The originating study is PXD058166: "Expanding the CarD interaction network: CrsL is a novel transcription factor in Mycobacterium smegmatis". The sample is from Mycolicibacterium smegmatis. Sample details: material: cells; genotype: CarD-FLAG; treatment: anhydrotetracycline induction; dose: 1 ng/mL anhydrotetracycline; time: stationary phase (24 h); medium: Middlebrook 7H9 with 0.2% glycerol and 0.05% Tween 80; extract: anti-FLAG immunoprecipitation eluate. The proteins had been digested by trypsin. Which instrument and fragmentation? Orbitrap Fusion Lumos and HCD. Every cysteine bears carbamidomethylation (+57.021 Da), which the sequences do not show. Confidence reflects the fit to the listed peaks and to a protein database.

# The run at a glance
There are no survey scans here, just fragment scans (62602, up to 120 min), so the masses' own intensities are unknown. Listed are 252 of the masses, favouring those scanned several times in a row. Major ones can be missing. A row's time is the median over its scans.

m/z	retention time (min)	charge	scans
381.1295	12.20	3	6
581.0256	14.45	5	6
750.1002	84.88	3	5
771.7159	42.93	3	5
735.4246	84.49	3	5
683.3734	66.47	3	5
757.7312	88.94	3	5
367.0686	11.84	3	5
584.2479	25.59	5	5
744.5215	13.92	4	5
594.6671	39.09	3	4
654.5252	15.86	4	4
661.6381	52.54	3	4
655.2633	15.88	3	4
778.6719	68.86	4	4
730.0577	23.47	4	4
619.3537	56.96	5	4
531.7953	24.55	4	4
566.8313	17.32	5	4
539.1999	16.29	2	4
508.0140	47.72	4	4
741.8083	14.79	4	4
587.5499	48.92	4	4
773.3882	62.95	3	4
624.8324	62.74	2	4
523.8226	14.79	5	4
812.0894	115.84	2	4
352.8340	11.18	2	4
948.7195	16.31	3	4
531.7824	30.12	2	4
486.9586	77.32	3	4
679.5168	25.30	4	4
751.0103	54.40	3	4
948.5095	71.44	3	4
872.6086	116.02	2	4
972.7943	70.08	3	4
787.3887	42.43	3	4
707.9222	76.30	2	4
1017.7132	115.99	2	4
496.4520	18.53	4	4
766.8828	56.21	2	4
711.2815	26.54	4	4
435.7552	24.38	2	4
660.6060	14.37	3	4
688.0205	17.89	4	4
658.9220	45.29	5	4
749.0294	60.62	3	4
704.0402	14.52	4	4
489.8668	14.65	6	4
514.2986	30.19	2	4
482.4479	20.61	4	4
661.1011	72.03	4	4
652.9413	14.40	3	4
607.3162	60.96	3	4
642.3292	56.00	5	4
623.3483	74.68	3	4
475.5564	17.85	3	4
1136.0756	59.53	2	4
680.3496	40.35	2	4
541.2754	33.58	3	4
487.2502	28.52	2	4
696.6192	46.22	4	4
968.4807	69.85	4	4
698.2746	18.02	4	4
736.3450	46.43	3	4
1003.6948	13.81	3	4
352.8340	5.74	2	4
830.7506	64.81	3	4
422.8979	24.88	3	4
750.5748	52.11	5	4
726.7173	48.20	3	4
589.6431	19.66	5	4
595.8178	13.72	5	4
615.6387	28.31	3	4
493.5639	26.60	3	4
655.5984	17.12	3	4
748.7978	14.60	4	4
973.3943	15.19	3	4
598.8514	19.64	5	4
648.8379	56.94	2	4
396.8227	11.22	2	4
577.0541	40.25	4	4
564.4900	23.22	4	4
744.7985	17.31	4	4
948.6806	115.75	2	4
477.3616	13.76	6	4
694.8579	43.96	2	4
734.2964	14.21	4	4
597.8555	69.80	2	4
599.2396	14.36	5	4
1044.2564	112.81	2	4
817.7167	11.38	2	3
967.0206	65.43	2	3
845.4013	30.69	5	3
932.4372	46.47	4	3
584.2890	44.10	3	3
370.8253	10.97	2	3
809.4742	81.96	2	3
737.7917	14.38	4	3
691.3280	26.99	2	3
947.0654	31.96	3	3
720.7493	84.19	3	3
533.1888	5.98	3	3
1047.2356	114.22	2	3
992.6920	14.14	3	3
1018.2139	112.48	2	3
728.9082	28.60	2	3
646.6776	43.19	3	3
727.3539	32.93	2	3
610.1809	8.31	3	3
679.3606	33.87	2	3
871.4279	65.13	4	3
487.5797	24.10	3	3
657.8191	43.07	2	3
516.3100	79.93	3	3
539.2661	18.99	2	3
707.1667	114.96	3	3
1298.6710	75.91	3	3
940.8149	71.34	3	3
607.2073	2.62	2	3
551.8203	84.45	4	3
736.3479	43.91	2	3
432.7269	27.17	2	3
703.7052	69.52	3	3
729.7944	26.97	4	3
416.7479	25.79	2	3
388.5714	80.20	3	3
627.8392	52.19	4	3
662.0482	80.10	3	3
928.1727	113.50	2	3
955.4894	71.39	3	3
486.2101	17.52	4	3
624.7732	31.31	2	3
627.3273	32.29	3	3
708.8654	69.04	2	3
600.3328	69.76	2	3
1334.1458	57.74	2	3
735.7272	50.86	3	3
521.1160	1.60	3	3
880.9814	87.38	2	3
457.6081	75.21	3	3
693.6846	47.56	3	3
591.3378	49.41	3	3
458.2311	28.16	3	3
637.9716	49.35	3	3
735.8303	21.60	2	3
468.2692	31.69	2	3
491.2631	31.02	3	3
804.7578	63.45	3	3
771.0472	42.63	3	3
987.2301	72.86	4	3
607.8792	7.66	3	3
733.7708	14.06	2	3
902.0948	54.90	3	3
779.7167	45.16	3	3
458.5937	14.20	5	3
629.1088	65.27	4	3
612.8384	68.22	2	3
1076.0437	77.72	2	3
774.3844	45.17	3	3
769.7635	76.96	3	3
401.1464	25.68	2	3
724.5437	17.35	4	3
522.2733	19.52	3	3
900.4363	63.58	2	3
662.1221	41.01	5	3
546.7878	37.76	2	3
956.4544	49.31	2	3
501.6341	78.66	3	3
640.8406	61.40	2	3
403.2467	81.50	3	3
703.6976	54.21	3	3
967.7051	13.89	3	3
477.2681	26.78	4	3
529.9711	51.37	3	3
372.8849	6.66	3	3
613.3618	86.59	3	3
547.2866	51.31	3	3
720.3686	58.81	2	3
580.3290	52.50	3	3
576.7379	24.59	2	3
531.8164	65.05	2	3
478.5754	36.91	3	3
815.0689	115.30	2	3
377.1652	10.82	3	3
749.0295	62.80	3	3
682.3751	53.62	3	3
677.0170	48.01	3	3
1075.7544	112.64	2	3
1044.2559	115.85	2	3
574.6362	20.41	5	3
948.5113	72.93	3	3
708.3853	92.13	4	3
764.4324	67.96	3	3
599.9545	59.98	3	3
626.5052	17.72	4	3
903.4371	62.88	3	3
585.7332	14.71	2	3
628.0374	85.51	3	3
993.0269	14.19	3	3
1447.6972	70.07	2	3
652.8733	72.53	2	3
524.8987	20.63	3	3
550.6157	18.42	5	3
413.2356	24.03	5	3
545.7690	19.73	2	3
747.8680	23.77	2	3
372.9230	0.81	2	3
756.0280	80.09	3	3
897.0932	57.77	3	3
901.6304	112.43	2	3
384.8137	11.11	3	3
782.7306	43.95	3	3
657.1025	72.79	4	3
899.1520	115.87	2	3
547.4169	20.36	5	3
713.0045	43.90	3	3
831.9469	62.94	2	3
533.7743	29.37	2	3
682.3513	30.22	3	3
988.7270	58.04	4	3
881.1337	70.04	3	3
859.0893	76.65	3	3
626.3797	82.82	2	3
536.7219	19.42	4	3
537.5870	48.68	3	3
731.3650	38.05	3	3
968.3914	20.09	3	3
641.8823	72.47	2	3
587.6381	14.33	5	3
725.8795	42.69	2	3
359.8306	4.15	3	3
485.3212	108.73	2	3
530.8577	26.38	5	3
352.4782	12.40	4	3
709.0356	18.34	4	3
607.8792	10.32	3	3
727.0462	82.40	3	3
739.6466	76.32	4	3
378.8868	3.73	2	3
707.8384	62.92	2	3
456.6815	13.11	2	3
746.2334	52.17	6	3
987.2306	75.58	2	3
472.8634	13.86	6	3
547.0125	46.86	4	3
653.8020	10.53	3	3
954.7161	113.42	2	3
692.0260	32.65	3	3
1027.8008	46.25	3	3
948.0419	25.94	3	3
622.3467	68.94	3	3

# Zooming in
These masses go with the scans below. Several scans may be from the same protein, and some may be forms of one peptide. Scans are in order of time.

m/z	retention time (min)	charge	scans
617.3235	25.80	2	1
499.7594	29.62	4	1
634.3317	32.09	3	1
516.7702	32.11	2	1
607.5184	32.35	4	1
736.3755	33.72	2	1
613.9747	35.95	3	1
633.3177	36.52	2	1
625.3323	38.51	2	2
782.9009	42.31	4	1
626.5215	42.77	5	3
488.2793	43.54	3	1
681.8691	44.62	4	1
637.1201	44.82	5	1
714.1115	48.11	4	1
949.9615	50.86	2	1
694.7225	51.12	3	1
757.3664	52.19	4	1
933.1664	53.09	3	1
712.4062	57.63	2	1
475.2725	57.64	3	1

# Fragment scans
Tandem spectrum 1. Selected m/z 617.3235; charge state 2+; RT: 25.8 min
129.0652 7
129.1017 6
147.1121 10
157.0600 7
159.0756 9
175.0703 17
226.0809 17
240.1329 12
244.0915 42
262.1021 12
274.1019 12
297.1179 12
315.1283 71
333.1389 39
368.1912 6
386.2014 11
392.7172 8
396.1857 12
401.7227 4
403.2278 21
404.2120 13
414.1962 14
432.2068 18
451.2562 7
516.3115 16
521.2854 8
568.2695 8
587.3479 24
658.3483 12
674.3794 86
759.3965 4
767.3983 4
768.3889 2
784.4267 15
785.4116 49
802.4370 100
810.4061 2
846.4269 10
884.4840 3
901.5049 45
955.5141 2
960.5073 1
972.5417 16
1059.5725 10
Possible sequences:
1. SSSAVQSALNAAK	0.99
Protein: Glycerol kinase (glpK, I7FVN6)
Fragment assignments: 147.1121 (y1); 403.2278 (y4); 516.3115 (y5); 587.3479 (y6); 674.3794 (y7); 802.4370 (y8); 401.7227 (y8++); 901.5049 (y9); 451.2562 (y9++); 972.5417 (y10); 1059.5725 (y11); 175.0703 (b2); 262.1021 (b3); 333.1389 (b4); 432.2068 (b5); 129.1017 (y1-H2O); 386.2014 (y4-NH3); 784.4267 (y8-H2O); 785.4116 (y8-NH3); 392.7172 (y8-H2O++); 884.4840 (y9-NH3); 955.5141 (y10-NH3); 521.2854 (y11-H2O++); 157.0600 (b2-H2O); 244.0915 (b3-H2O); 315.1283 (b4-H2O); 414.1962 (b5-H2O); 404.2120 (a5); 159.0756 (int(SA))
Likely interfering peptide: SGEISTPLGSER, charge 2, m/z 616.81; its peaks: 274.1019 (b3); 658.3483 (y6); 759.3965 (y7); 846.4269 (y8)

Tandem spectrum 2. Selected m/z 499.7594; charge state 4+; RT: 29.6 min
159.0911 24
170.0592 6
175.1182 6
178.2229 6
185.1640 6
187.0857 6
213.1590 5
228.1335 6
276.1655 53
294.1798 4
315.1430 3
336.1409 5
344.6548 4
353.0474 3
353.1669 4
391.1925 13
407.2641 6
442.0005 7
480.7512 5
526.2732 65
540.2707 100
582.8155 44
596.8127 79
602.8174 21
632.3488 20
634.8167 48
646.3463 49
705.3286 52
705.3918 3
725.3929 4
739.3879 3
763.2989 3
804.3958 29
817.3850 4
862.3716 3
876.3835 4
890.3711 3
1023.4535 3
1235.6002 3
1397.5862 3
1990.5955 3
Possible sequences:
1. RTGRPYYNAIVWQDTR	0.90
Protein: Glycerol kinase (glpK, I7FVN6)
Fragment assignments: 175.1182 (y1); 276.1655 (y2); 391.1925 (y3); 705.3286 (y5); 353.1669 (y5++); 804.3958 (y6); 540.2707 (b9++); 596.8127 (b10++); 646.3463 (b11++); 739.3879 (b12++); 344.6548 (y5-NH3++); 185.1640 (int(IV-CO)); 213.1590 (int(IV)); 315.1430 (int(WQ)); 159.0911 (Imm-W)

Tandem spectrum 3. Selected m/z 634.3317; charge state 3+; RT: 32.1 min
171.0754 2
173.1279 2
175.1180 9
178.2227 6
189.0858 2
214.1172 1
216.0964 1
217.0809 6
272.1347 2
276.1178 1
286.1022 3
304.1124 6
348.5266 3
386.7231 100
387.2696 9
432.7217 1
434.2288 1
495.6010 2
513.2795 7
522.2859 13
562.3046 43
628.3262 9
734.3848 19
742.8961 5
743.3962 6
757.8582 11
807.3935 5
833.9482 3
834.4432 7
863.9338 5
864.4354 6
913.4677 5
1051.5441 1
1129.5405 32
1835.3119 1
Possible sequences:
1. TDSIAAALDRDGRGDVIR	0.99
Protein: Glycerol kinase (glpK, I7FVN6)
Fragment assignments: 175.1180 (y1); 387.2696 (y3); 386.7231 (y7++); 522.2859 (y9++); 742.8961 (y14++); 562.3046 (y16+++); 217.0809 (b2); 304.1124 (b3); 743.3962 (b8); 1129.5405 (b11); 757.8582 (b15++); 807.3935 (b16++); 863.9338 (b17++); 513.2795 (y9-H2O++); 734.3848 (y14-NH3++); 833.9482 (y16-H2O++); 834.4432 (y16-NH3++); 286.1022 (b3-H2O); 189.0858 (a2); 276.1178 (a3); 628.3262 (prec-H2O+++); 214.1172 (int(AAA)); 272.1347 (int(DR)); 864.4354 (b17++ isotope)

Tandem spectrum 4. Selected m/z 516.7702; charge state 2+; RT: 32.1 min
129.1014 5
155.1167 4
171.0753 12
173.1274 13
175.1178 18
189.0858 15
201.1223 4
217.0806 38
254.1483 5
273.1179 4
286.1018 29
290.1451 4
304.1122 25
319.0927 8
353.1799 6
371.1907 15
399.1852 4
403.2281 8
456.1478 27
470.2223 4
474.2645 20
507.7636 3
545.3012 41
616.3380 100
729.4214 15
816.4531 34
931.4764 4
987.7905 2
Compared with scan 3, the neutral mass is about 868.45 Da lighter. Shared peaks include scan 3's b2, b3 and y1.
Possible sequences:
1. TDSIAAALDR	0.99
Protein: Glycerol kinase (glpK, I7FVN6)
Fragment assignments: 175.1178 (y1); 290.1451 (y2); 403.2281 (y3); 474.2645 (y4); 545.3012 (y5); 616.3380 (y6); 729.4214 (y7); 816.4531 (y8); 931.4764 (y9); 217.0806 (b2); 304.1122 (b3); 273.1179 (y2-NH3); 286.1018 (b3-H2O); 399.1852 (b4-H2O); 470.2223 (b5-H2O); 189.0858 (a2); 507.7636 (prec-H2O++); 173.1274 (int(SI-CO)); 201.1223 (int(SI)); 371.1907 (int(AALD))

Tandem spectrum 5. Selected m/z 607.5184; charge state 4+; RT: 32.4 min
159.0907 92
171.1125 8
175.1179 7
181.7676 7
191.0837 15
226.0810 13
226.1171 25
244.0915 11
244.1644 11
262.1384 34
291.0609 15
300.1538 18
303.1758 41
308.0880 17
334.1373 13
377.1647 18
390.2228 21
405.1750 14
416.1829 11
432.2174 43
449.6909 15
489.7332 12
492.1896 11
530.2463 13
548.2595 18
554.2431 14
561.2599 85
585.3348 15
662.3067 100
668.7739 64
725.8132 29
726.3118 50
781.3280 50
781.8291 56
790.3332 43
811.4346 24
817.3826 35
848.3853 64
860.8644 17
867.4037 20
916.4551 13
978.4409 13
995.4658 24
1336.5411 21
Possible sequences:
1. ENWNESHRWDPQWTEEQR	0.90
Protein: Glycerol kinase (glpK, I7FVN6)
Fragment assignments: 175.1179 (y1); 303.1758 (y2); 432.2174 (y3); 561.2599 (y4); 662.3067 (y5); 848.3853 (y6); 244.0915 (b2); 790.3332 (b12++); 416.1829 (y6-NH3++); 226.0810 (b2-H2O); 1336.5411 (b10-H2O); 668.7739 (b10-H2O++); 781.3280 (b12-H2O++); 226.1171 (int(PQ)); 159.0907 (Imm-W); 781.8291 (b12-H2O++ isotope)

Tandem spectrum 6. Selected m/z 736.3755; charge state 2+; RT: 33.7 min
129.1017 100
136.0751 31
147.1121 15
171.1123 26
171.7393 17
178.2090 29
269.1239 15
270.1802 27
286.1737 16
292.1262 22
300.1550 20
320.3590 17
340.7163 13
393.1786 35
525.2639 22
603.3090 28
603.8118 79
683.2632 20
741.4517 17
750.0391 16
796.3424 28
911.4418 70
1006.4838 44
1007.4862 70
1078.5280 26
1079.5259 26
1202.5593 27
Possible sequences:
1. GLVYQSGEIYGGTK	0.90
Protein: Glycine--tRNA ligase (glyS, A0R0R9)
Fragment assignments: 147.1121 (y1); 525.2639 (y5); 911.4418 (y9); 1202.5593 (y11); 171.1123 (b2); 270.1802 (b3); 129.1017 (y1-H2O); 300.1550 (int(GEI)); 136.0751 (Imm-Y)

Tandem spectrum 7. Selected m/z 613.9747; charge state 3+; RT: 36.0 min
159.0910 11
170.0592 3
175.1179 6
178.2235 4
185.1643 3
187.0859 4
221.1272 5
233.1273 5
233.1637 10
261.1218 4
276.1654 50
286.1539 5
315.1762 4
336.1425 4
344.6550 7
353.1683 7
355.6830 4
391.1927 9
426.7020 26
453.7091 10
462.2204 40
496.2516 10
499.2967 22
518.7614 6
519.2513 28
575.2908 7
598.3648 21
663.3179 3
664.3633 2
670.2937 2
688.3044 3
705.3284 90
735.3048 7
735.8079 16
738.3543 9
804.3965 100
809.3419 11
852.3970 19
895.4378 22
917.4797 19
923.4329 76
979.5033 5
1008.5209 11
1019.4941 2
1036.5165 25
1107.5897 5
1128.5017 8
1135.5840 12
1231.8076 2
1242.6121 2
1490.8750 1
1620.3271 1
Against scan 2, the neutral mass is about 156.11 Da lighter. Shared peaks include scan 2's y1, y2, y3, y5, y5++ and y6. Moved by the same mass, divided by the ion's charge: scan 2's b9++ to 462.2204 (b8++ here), b10++ to 518.7614 (b9++ here).
Possible sequences:
1. TGRPYYNAIVWQDTR	0.99
Protein: Glycerol kinase (glpK, I7FVN6)
Fragment assignments: 175.1179 (y1); 276.1654 (y2); 391.1927 (y3); 519.2513 (y4); 705.3284 (y5); 353.1683 (y5++); 804.3965 (y6); 917.4797 (y7); 315.1762 (b3); 575.2908 (b5); 738.3543 (b6); 852.3970 (b7); 426.7020 (b7++); 923.4329 (b8); 462.2204 (b8++); 1036.5165 (b9); 518.7614 (b9++); 1135.5840 (b10); 688.3044 (y5-NH3); 344.6550 (y5-NH3++); 453.7091 (b8-NH3++); 1019.4941 (b9-NH3); 895.4378 (a8); 1008.5209 (a9); 1107.5897 (a10); 233.1273 (int(PY-CO)); 261.1218 (int(PY)); 286.1539 (int(VW)); 159.0910 (Imm-W)

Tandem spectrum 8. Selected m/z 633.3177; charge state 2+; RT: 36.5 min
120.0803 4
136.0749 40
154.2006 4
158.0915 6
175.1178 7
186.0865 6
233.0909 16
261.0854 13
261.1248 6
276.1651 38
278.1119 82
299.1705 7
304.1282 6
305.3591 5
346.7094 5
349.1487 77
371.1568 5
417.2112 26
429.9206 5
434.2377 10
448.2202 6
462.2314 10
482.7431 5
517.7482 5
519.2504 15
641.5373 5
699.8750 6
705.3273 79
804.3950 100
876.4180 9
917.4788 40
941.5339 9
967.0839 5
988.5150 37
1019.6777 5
Against scan 7, the neutral mass is about 574.28 Da lighter. Shared peaks include scan 7's y1, y2, y4, y5, y6 and y7. Moved by the same mass: that scan's b7 to 278.1119 (b2 here), b8 to 349.1487 (b3 here), b9 to 462.2314 (b4 here).
Possible sequences:
1. YNAIVWQDTR	0.99
Protein: Glycerol kinase (glpK, I7FVN6)
Fragment assignments: 175.1178 (y1); 276.1651 (y2); 519.2504 (y4); 705.3273 (y5); 804.3950 (y6); 917.4788 (y7); 988.5150 (y8); 278.1119 (b2); 349.1487 (b3); 462.2314 (b4); 158.0915 (y1-NH3); 261.0854 (b2-NH3); 434.2377 (a4); 186.0865 (int(NA)); 299.1705 (int(NAI)); 136.0749 (Imm-Y)

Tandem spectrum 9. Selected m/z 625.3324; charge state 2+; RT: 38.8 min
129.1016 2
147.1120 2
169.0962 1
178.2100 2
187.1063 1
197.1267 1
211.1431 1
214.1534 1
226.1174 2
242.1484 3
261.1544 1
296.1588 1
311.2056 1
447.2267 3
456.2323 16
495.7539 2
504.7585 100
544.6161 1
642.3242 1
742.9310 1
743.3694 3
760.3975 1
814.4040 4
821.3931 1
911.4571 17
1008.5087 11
Possible sequences:
1. AGLPPATYFAGGK	0.99
Protein: Glycerol kinase (glpK, I7FVN6)
Fragment assignments: 147.1120 (y1); 261.1544 (y3); 642.3242 (y6); 743.3694 (y7); 814.4040 (y8); 911.4571 (y9); 456.2323 (y9++); 1008.5087 (y10); 504.7585 (y10++); 242.1484 (b3); 129.1016 (y1-H2O); 187.1063 (y2-NH3); 447.2267 (y9-H2O++); 495.7539 (y10-H2O++); 214.1534 (a3); 169.0962 (int(PA)); 211.1431 (int(LP))

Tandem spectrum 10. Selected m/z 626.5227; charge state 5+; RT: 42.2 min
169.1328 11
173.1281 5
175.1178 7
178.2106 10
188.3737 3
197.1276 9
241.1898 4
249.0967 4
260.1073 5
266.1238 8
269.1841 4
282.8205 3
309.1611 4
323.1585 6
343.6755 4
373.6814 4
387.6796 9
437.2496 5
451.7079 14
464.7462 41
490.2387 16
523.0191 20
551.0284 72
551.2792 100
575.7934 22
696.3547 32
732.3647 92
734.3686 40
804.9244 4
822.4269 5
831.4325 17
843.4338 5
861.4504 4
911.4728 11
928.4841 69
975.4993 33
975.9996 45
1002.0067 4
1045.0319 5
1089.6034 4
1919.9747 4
Possible sequences:
1. HQLEHEQILPRPGWVEHNPVEIWER	0.99
Protein: Glycerol kinase (glpK, I7FVN6)
Fragment assignments: 175.1178 (y1); 490.2387 (y3); 732.3647 (y5); 831.4325 (y6); 928.4841 (y7); 464.7462 (y7++); 266.1238 (b2); 323.1585 (b5++); 387.6796 (b6++); 451.7079 (b7++); 861.4504 (b14++); 975.4993 (b16++); 696.3547 (b17+++); 734.3686 (b18+++); 249.0967 (b2-NH3); 169.1328 (int(PV-CO)); 197.1276 (int(PV)); 975.9996 (b16++ isotope)

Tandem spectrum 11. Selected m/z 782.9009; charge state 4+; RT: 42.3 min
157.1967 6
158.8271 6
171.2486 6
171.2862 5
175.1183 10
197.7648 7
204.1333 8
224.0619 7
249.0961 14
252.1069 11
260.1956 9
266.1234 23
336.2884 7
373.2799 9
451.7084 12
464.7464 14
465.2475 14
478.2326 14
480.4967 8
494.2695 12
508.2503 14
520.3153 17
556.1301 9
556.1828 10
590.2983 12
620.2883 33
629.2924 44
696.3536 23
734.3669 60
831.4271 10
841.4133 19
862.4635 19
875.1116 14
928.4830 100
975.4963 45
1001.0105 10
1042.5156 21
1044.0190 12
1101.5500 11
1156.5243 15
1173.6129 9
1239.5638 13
The same neutral mass as scan 10, in a different charge state and at about the same time. Recurring here: scan 10's b7++, b16++, b17+++, b18+++, y1, y6, y7 and y7++.
Possible sequences:
1. HQLEHEQILPRPGWVEHNPVEIWER	0.90
Protein: Glycerol kinase (glpK, I7FVN6)
Fragment assignments: 175.1183 (y1); 831.4271 (y6); 928.4830 (y7); 464.7464 (y7++); 1042.5156 (y8); 590.2983 (y9++); 1001.0105 (y16++); 266.1234 (b2); 508.2503 (b4); 451.7084 (b7++); 975.4963 (b16++); 1044.0190 (b17++); 696.3536 (b17+++); 734.3669 (b18+++); 249.0961 (b2-NH3); 252.1069 (int(HN)); 465.2475 (y7++ isotope)

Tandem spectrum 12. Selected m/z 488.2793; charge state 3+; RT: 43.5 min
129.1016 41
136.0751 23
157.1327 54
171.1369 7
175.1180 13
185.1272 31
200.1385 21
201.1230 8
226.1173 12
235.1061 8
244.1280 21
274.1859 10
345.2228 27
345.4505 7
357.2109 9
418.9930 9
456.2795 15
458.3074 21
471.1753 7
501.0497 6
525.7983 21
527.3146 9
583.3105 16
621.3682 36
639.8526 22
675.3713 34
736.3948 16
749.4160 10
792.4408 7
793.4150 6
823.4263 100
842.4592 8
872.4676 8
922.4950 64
Possible sequences:
1. IAIDKVSDYLAVR	0.99
Protein: Glycine--tRNA ligase (glyS, A0R0R9)
Fragment assignments: 175.1180 (y1); 274.1859 (y2); 345.2228 (y3); 458.3074 (y4); 621.3682 (y5); 736.3948 (y6); 823.4263 (y7); 922.4950 (y8); 525.7983 (y9++); 583.3105 (y10++); 639.8526 (y11++); 675.3713 (y12++); 185.1272 (b2); 842.4592 (b8); 157.1327 (a2); 244.1280 (int(DK)); 357.2109 (int(IDK)); 456.2795 (int(IDKV)); 136.0751 (Imm-Y)

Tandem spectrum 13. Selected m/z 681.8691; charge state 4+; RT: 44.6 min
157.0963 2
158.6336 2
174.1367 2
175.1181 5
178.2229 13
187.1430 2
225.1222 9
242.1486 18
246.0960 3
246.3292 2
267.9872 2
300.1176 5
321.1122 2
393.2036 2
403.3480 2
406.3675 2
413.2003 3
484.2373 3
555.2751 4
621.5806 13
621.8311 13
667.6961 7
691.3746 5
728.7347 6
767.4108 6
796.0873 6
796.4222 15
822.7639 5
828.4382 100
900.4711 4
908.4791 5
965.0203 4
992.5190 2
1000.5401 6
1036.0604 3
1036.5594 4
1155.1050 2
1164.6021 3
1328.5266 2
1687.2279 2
Possible sequences:
1. LQPSDLAALGVTNQRETTVVWNRR	0.90
Protein: Glycerol kinase (glpK, I7FVN6)
Fragment assignments: 175.1181 (y1); 908.4791 (y15++); 965.0203 (y16++); 1000.5401 (y17++); 1036.0604 (y18++); 728.7347 (y19+++); 796.0873 (y21+++); 828.4382 (y22+++); 621.5806 (y22++++); 242.1486 (b2); 796.4222 (b8); 225.1222 (b2-NH3); 157.0963 (int(GV)); 300.1176 (int(PSD)); 413.2003 (int(PSDL)); 484.2373 (int(PSDLA)); 555.2751 (int(PSDLAA)); 621.8311 (y22++++ isotope); 1036.5594 (y18++ isotope)

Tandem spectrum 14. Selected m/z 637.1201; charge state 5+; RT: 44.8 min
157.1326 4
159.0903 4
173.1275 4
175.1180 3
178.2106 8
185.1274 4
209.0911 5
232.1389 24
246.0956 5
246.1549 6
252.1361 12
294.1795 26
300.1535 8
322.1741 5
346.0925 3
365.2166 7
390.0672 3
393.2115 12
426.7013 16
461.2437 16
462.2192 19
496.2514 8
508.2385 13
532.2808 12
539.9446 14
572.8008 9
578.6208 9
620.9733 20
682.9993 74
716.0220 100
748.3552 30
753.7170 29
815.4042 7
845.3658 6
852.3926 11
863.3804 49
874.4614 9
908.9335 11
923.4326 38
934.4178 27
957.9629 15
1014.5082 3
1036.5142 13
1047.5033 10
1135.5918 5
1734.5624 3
Against scan 7, this peptide measures about 1341.66 Da heavier. Shared peaks include scan 7's b7, b7++, b8, b8++, b9, b10 and y1.
Possible sequences:
1. TGRPYYNAIVWQDTRTDSIAAALDRDGR	0.90
Protein: Glycerol kinase (glpK, I7FVN6)
Fragment assignments: 175.1180 (y1); 232.1389 (y2); 252.1361 (y4++); 572.8008 (y11++); 539.9446 (y15+++); 620.9733 (y17+++); 682.9993 (y18+++); 716.0220 (y19+++); 753.7170 (y20+++); 815.4042 (y22+++); 852.3926 (b7); 426.7013 (b7++); 923.4326 (b8); 462.2192 (b8++); 1036.5142 (b9); 1135.5918 (b10); 157.1326 (int(AI-CO)); 185.1274 (int(AI)); 300.1535 (int(ALD)); 159.0903 (Imm-W)

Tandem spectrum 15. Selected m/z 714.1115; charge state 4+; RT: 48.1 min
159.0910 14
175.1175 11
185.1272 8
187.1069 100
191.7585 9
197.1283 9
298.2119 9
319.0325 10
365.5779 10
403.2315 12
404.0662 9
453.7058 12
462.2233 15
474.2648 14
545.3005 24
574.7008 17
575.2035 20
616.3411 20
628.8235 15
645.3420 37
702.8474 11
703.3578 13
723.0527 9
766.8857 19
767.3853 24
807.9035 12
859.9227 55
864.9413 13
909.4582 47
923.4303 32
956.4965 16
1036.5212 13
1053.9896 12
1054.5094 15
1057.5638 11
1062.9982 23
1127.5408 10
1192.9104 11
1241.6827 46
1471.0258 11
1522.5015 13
Against scan 14, this peptide measures about 328.15 Da lighter. Shared peaks include scan 14's b8, b8++, b9 and y1.
Possible sequences:
1. TGRPYYNAIVWQDTRTDSIAAALDR	0.99
Protein: Glycerol kinase (glpK, I7FVN6)
Fragment assignments: 175.1175 (y1); 403.2315 (y3); 474.2648 (y4); 545.3005 (y5); 616.3411 (y6); 645.3420 (y12++); 702.8474 (y13++); 766.8857 (y14++); 859.9227 (y15++); 909.4582 (y16++); 923.4303 (b8); 462.2233 (b8++); 1036.5212 (b9); 1062.9982 (b18++); 453.7058 (b8-NH3++); 1053.9896 (b18-H2O++); 1054.5094 (b18-NH3++); 185.1272 (int(AI)); 159.0910 (Imm-W); 767.3853 (y14++ isotope)

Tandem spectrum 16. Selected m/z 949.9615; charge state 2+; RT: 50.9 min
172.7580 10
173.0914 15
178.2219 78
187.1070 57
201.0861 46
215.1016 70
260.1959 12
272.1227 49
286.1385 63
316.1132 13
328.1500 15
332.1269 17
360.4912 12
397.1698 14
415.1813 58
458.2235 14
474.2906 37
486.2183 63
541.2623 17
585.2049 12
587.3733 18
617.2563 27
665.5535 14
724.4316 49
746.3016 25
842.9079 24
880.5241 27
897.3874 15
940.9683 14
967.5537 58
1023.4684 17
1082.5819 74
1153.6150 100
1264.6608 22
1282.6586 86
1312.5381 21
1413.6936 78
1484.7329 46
Possible sequences:
1. DVAEAMEADSGVHLDVLK	0.99
Protein: Glycerol kinase (glpK, I7FVN6)
Fragment assignments: 260.1959 (y2); 474.2906 (y4); 587.3733 (y5); 724.4316 (y6); 880.5241 (y8); 967.5537 (y9); 1082.5819 (y10); 1153.6150 (y11); 1282.6586 (y12); 1413.6936 (y13); 1484.7329 (y14); 842.9079 (y16++); 215.1016 (b2); 286.1385 (b3); 415.1813 (b4); 486.2183 (b5); 617.2563 (b6); 746.3016 (b7); 1312.5381 (b13); 397.1698 (b4-H2O); 187.1070 (a2); 458.2235 (a5); 173.0914 (int(AE-CO)); 201.0861 (int(AE)); 272.1227 (int(AEA)); 316.1132 (int(EAD)); 332.1269 (int(EAM))

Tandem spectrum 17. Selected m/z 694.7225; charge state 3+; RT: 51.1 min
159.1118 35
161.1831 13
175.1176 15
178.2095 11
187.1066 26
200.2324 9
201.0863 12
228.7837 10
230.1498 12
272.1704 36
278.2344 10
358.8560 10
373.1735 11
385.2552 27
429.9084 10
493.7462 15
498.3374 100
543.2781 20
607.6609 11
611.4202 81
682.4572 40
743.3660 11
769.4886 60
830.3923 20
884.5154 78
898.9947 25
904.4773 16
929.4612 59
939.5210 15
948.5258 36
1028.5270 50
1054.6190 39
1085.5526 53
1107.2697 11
Possible sequences:
1. SVVTGRDDVVGLDSAIILPR	0.99
Protein: Glycine--tRNA ligase (glyS, A0R0R9)
Fragment assignments: 175.1176 (y1); 272.1704 (y2); 385.2552 (y3); 498.3374 (y4); 611.4202 (y5); 682.4572 (y6); 769.4886 (y7); 884.5154 (y8); 1054.6190 (y10); 898.9947 (y17++); 948.5258 (y18++); 187.1066 (b2); 830.3923 (b8); 929.4612 (b9); 1028.5270 (b10); 1085.5526 (b11); 543.2781 (b11++); 939.5210 (y18-H2O++); 159.1118 (a2)

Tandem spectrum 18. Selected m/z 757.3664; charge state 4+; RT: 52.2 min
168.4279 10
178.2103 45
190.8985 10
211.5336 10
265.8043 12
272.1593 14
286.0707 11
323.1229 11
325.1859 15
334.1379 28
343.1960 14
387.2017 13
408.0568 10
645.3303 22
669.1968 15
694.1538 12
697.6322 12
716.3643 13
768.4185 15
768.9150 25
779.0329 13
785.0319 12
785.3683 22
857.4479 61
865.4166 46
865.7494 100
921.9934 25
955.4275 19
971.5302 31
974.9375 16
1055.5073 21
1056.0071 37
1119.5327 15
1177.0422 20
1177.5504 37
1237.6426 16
Possible sequences:
1. ADFVGAIDQGTTSTRFMIFDHAGNEVAR	0.90
Protein: Glycerol kinase (glpK, I7FVN6)
Fragment assignments: 645.3303 (y6); 716.3643 (y7); 1055.5073 (y19++); 1119.5327 (y20++); 1177.0422 (y21++); 785.0319 (y21+++); 865.4166 (y24+++); 334.1379 (b3); 785.3683 (y21+++ isotope); 865.7494 (y24+++ isotope); 1056.0071 (y19++ isotope); 1177.5504 (y21++ isotope)

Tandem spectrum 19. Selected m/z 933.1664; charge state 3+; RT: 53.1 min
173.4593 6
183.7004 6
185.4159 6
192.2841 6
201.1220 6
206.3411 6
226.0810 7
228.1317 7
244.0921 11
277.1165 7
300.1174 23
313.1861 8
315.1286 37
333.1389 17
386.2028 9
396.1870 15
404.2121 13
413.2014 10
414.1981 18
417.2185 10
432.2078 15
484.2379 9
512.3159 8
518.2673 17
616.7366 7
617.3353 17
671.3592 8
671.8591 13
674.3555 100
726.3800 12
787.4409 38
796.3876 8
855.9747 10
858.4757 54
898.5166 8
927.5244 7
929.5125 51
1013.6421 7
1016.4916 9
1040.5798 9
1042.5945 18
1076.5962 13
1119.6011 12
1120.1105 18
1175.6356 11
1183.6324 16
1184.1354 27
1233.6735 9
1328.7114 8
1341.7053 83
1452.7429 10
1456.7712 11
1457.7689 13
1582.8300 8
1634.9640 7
Relative to scan 1, the neutral mass is about 1563.84 Da heavier. Shared peaks include scan 1's b4 and b5. Moved by the same mass, divided by the ion's charge: that scan's y8++ to 1183.6324 (y23++ here).
Possible sequences:
1. SSSAVQSALNAAKLQPSDLAALGVTNQR	0.99
Protein: Glycerol kinase (glpK, I7FVN6)
Fragment assignments: 417.2185 (y3); 518.2673 (y4); 617.3353 (y5); 674.3555 (y6); 787.4409 (y7); 858.4757 (y8); 929.5125 (y9); 1042.5945 (y10); 1341.7053 (y13); 671.3592 (y13++); 855.9747 (y16++); 1040.5798 (y20++); 1119.6011 (y22++); 1183.6324 (y23++); 333.1389 (b4); 432.2078 (b5); 1016.4916 (b11); 1328.7114 (b14); 1456.7712 (b15); 1452.7429 (y14-NH3); 726.3800 (y14-H2O++); 244.0921 (b3-H2O); 315.1286 (b4-H2O); 414.1981 (b5-H2O); 404.2121 (a5); 201.1220 (int(VT)); 228.1317 (int(VQ)); 300.1174 (int(PSD)); 313.1861 (int(AALG)); 386.2028 (int(SAVQ)); 413.2014 (int(PSDL)); 484.2379 (int(PSDLA)); 1120.1105 (y22++ isotope); 1184.1354 (y23++ isotope); 1457.7689 (b15 isotope)

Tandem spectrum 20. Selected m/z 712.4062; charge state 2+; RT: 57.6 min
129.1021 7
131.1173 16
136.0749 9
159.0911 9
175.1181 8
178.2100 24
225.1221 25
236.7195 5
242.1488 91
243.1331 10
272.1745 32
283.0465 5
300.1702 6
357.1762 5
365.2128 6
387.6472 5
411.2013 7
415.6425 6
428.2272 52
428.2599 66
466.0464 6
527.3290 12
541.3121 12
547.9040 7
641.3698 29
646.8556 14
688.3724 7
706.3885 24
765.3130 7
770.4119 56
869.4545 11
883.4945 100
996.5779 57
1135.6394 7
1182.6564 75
Possible sequences:
1. IQWILENVPGVR	0.99
Protein: Glycerol kinase (glpK, I7FVN6)
Fragment assignments: 175.1181 (y1); 428.2599 (y4); 527.3290 (y5); 641.3698 (y6); 770.4119 (y7); 883.4945 (y8); 996.5779 (y9); 1182.6564 (y10); 242.1488 (b2); 428.2272 (b3); 541.3121 (b4); 646.8556 (y11-H2O++); 225.1221 (b2-NH3); 411.2013 (b3-NH3); 243.1331 (int(LE)); 272.1745 (int(WI-CO)); 300.1702 (int(WI)); 357.1762 (int(LEN)); 159.0911 (Imm-W)

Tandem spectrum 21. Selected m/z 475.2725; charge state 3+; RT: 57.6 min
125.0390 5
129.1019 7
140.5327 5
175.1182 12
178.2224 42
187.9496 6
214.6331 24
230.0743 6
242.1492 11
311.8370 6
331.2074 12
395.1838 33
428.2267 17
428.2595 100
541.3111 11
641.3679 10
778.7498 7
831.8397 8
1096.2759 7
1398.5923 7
Same neutral mass as scan 20, in a different charge state and at about the same time. Shared peaks include that scan's b2, b3, b4, y1, y4 and y6.
Possible sequences:
1. IQWILENVPGVR	0.99
Protein: Glycerol kinase (glpK, I7FVN6)
Fragment assignments: 175.1182 (y1); 331.2074 (y3); 428.2595 (y4); 214.6331 (y4++); 641.3679 (y6); 242.1492 (b2); 428.2267 (b3); 541.3111 (b4)

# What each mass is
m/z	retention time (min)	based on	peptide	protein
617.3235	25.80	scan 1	SSSAVQSALNAAK	glpK
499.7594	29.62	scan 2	RTGRPYYNAIVWQDTR	glpK
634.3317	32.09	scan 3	TDSIAAALDRDGRGDVIR	glpK
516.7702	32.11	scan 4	TDSIAAALDR	glpK
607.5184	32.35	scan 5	ENWNESHRWDPQWTEEQR	glpK
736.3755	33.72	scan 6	GLVYQSGEIYGGTK	glyS
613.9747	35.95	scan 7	TGRPYYNAIVWQDTR	glpK
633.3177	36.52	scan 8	YNAIVWQDTR	glpK
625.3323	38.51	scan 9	AGLPPATYFAGGK	glpK
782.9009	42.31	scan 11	HQLEHEQILPRPGWVEHNPVEIWER	glpK
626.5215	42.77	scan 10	HQLEHEQILPRPGWVEHNPVEIWER	glpK
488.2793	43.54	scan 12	IAIDKVSDYLAVR	glyS
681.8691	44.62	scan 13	LQPSDLAALGVTNQRETTVVWNRR	glpK
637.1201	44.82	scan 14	TGRPYYNAIVWQDTRTDSIAAALDRDGR	glpK
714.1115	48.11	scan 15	TGRPYYNAIVWQDTRTDSIAAALDR	glpK
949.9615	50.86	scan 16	DVAEAMEADSGVHLDVLK	glpK
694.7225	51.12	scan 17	SVVTGRDDVVGLDSAIILPR	glyS
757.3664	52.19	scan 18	ADFVGAIDQGTTSTRFMIFDHAGNEVAR	glpK
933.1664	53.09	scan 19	SSSAVQSALNAAKLQPSDLAALGVTNQR	glpK
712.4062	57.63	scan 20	IQWILENVPGVR	glpK
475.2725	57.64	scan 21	IQWILENVPGVR	glpK

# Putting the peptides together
- Scans 1, 2, 3, 4, 5, 7, 8, 9, 10, 11, 13, 14, 15, 16, 18, 19, 20 and 21: 16 peptides of Glycerol kinase (glpK, I7FVN6). These scans cover residues 2-124, 127-151, 394-411 and 467-484 of its 505 residues.
- Scans 6, 12 and 17: 3 peptides of Glycine--tRNA ligase (glyS, A0R0R9). These scans cover residues 16-29, 52-71 and 445-457 of its 461 residues.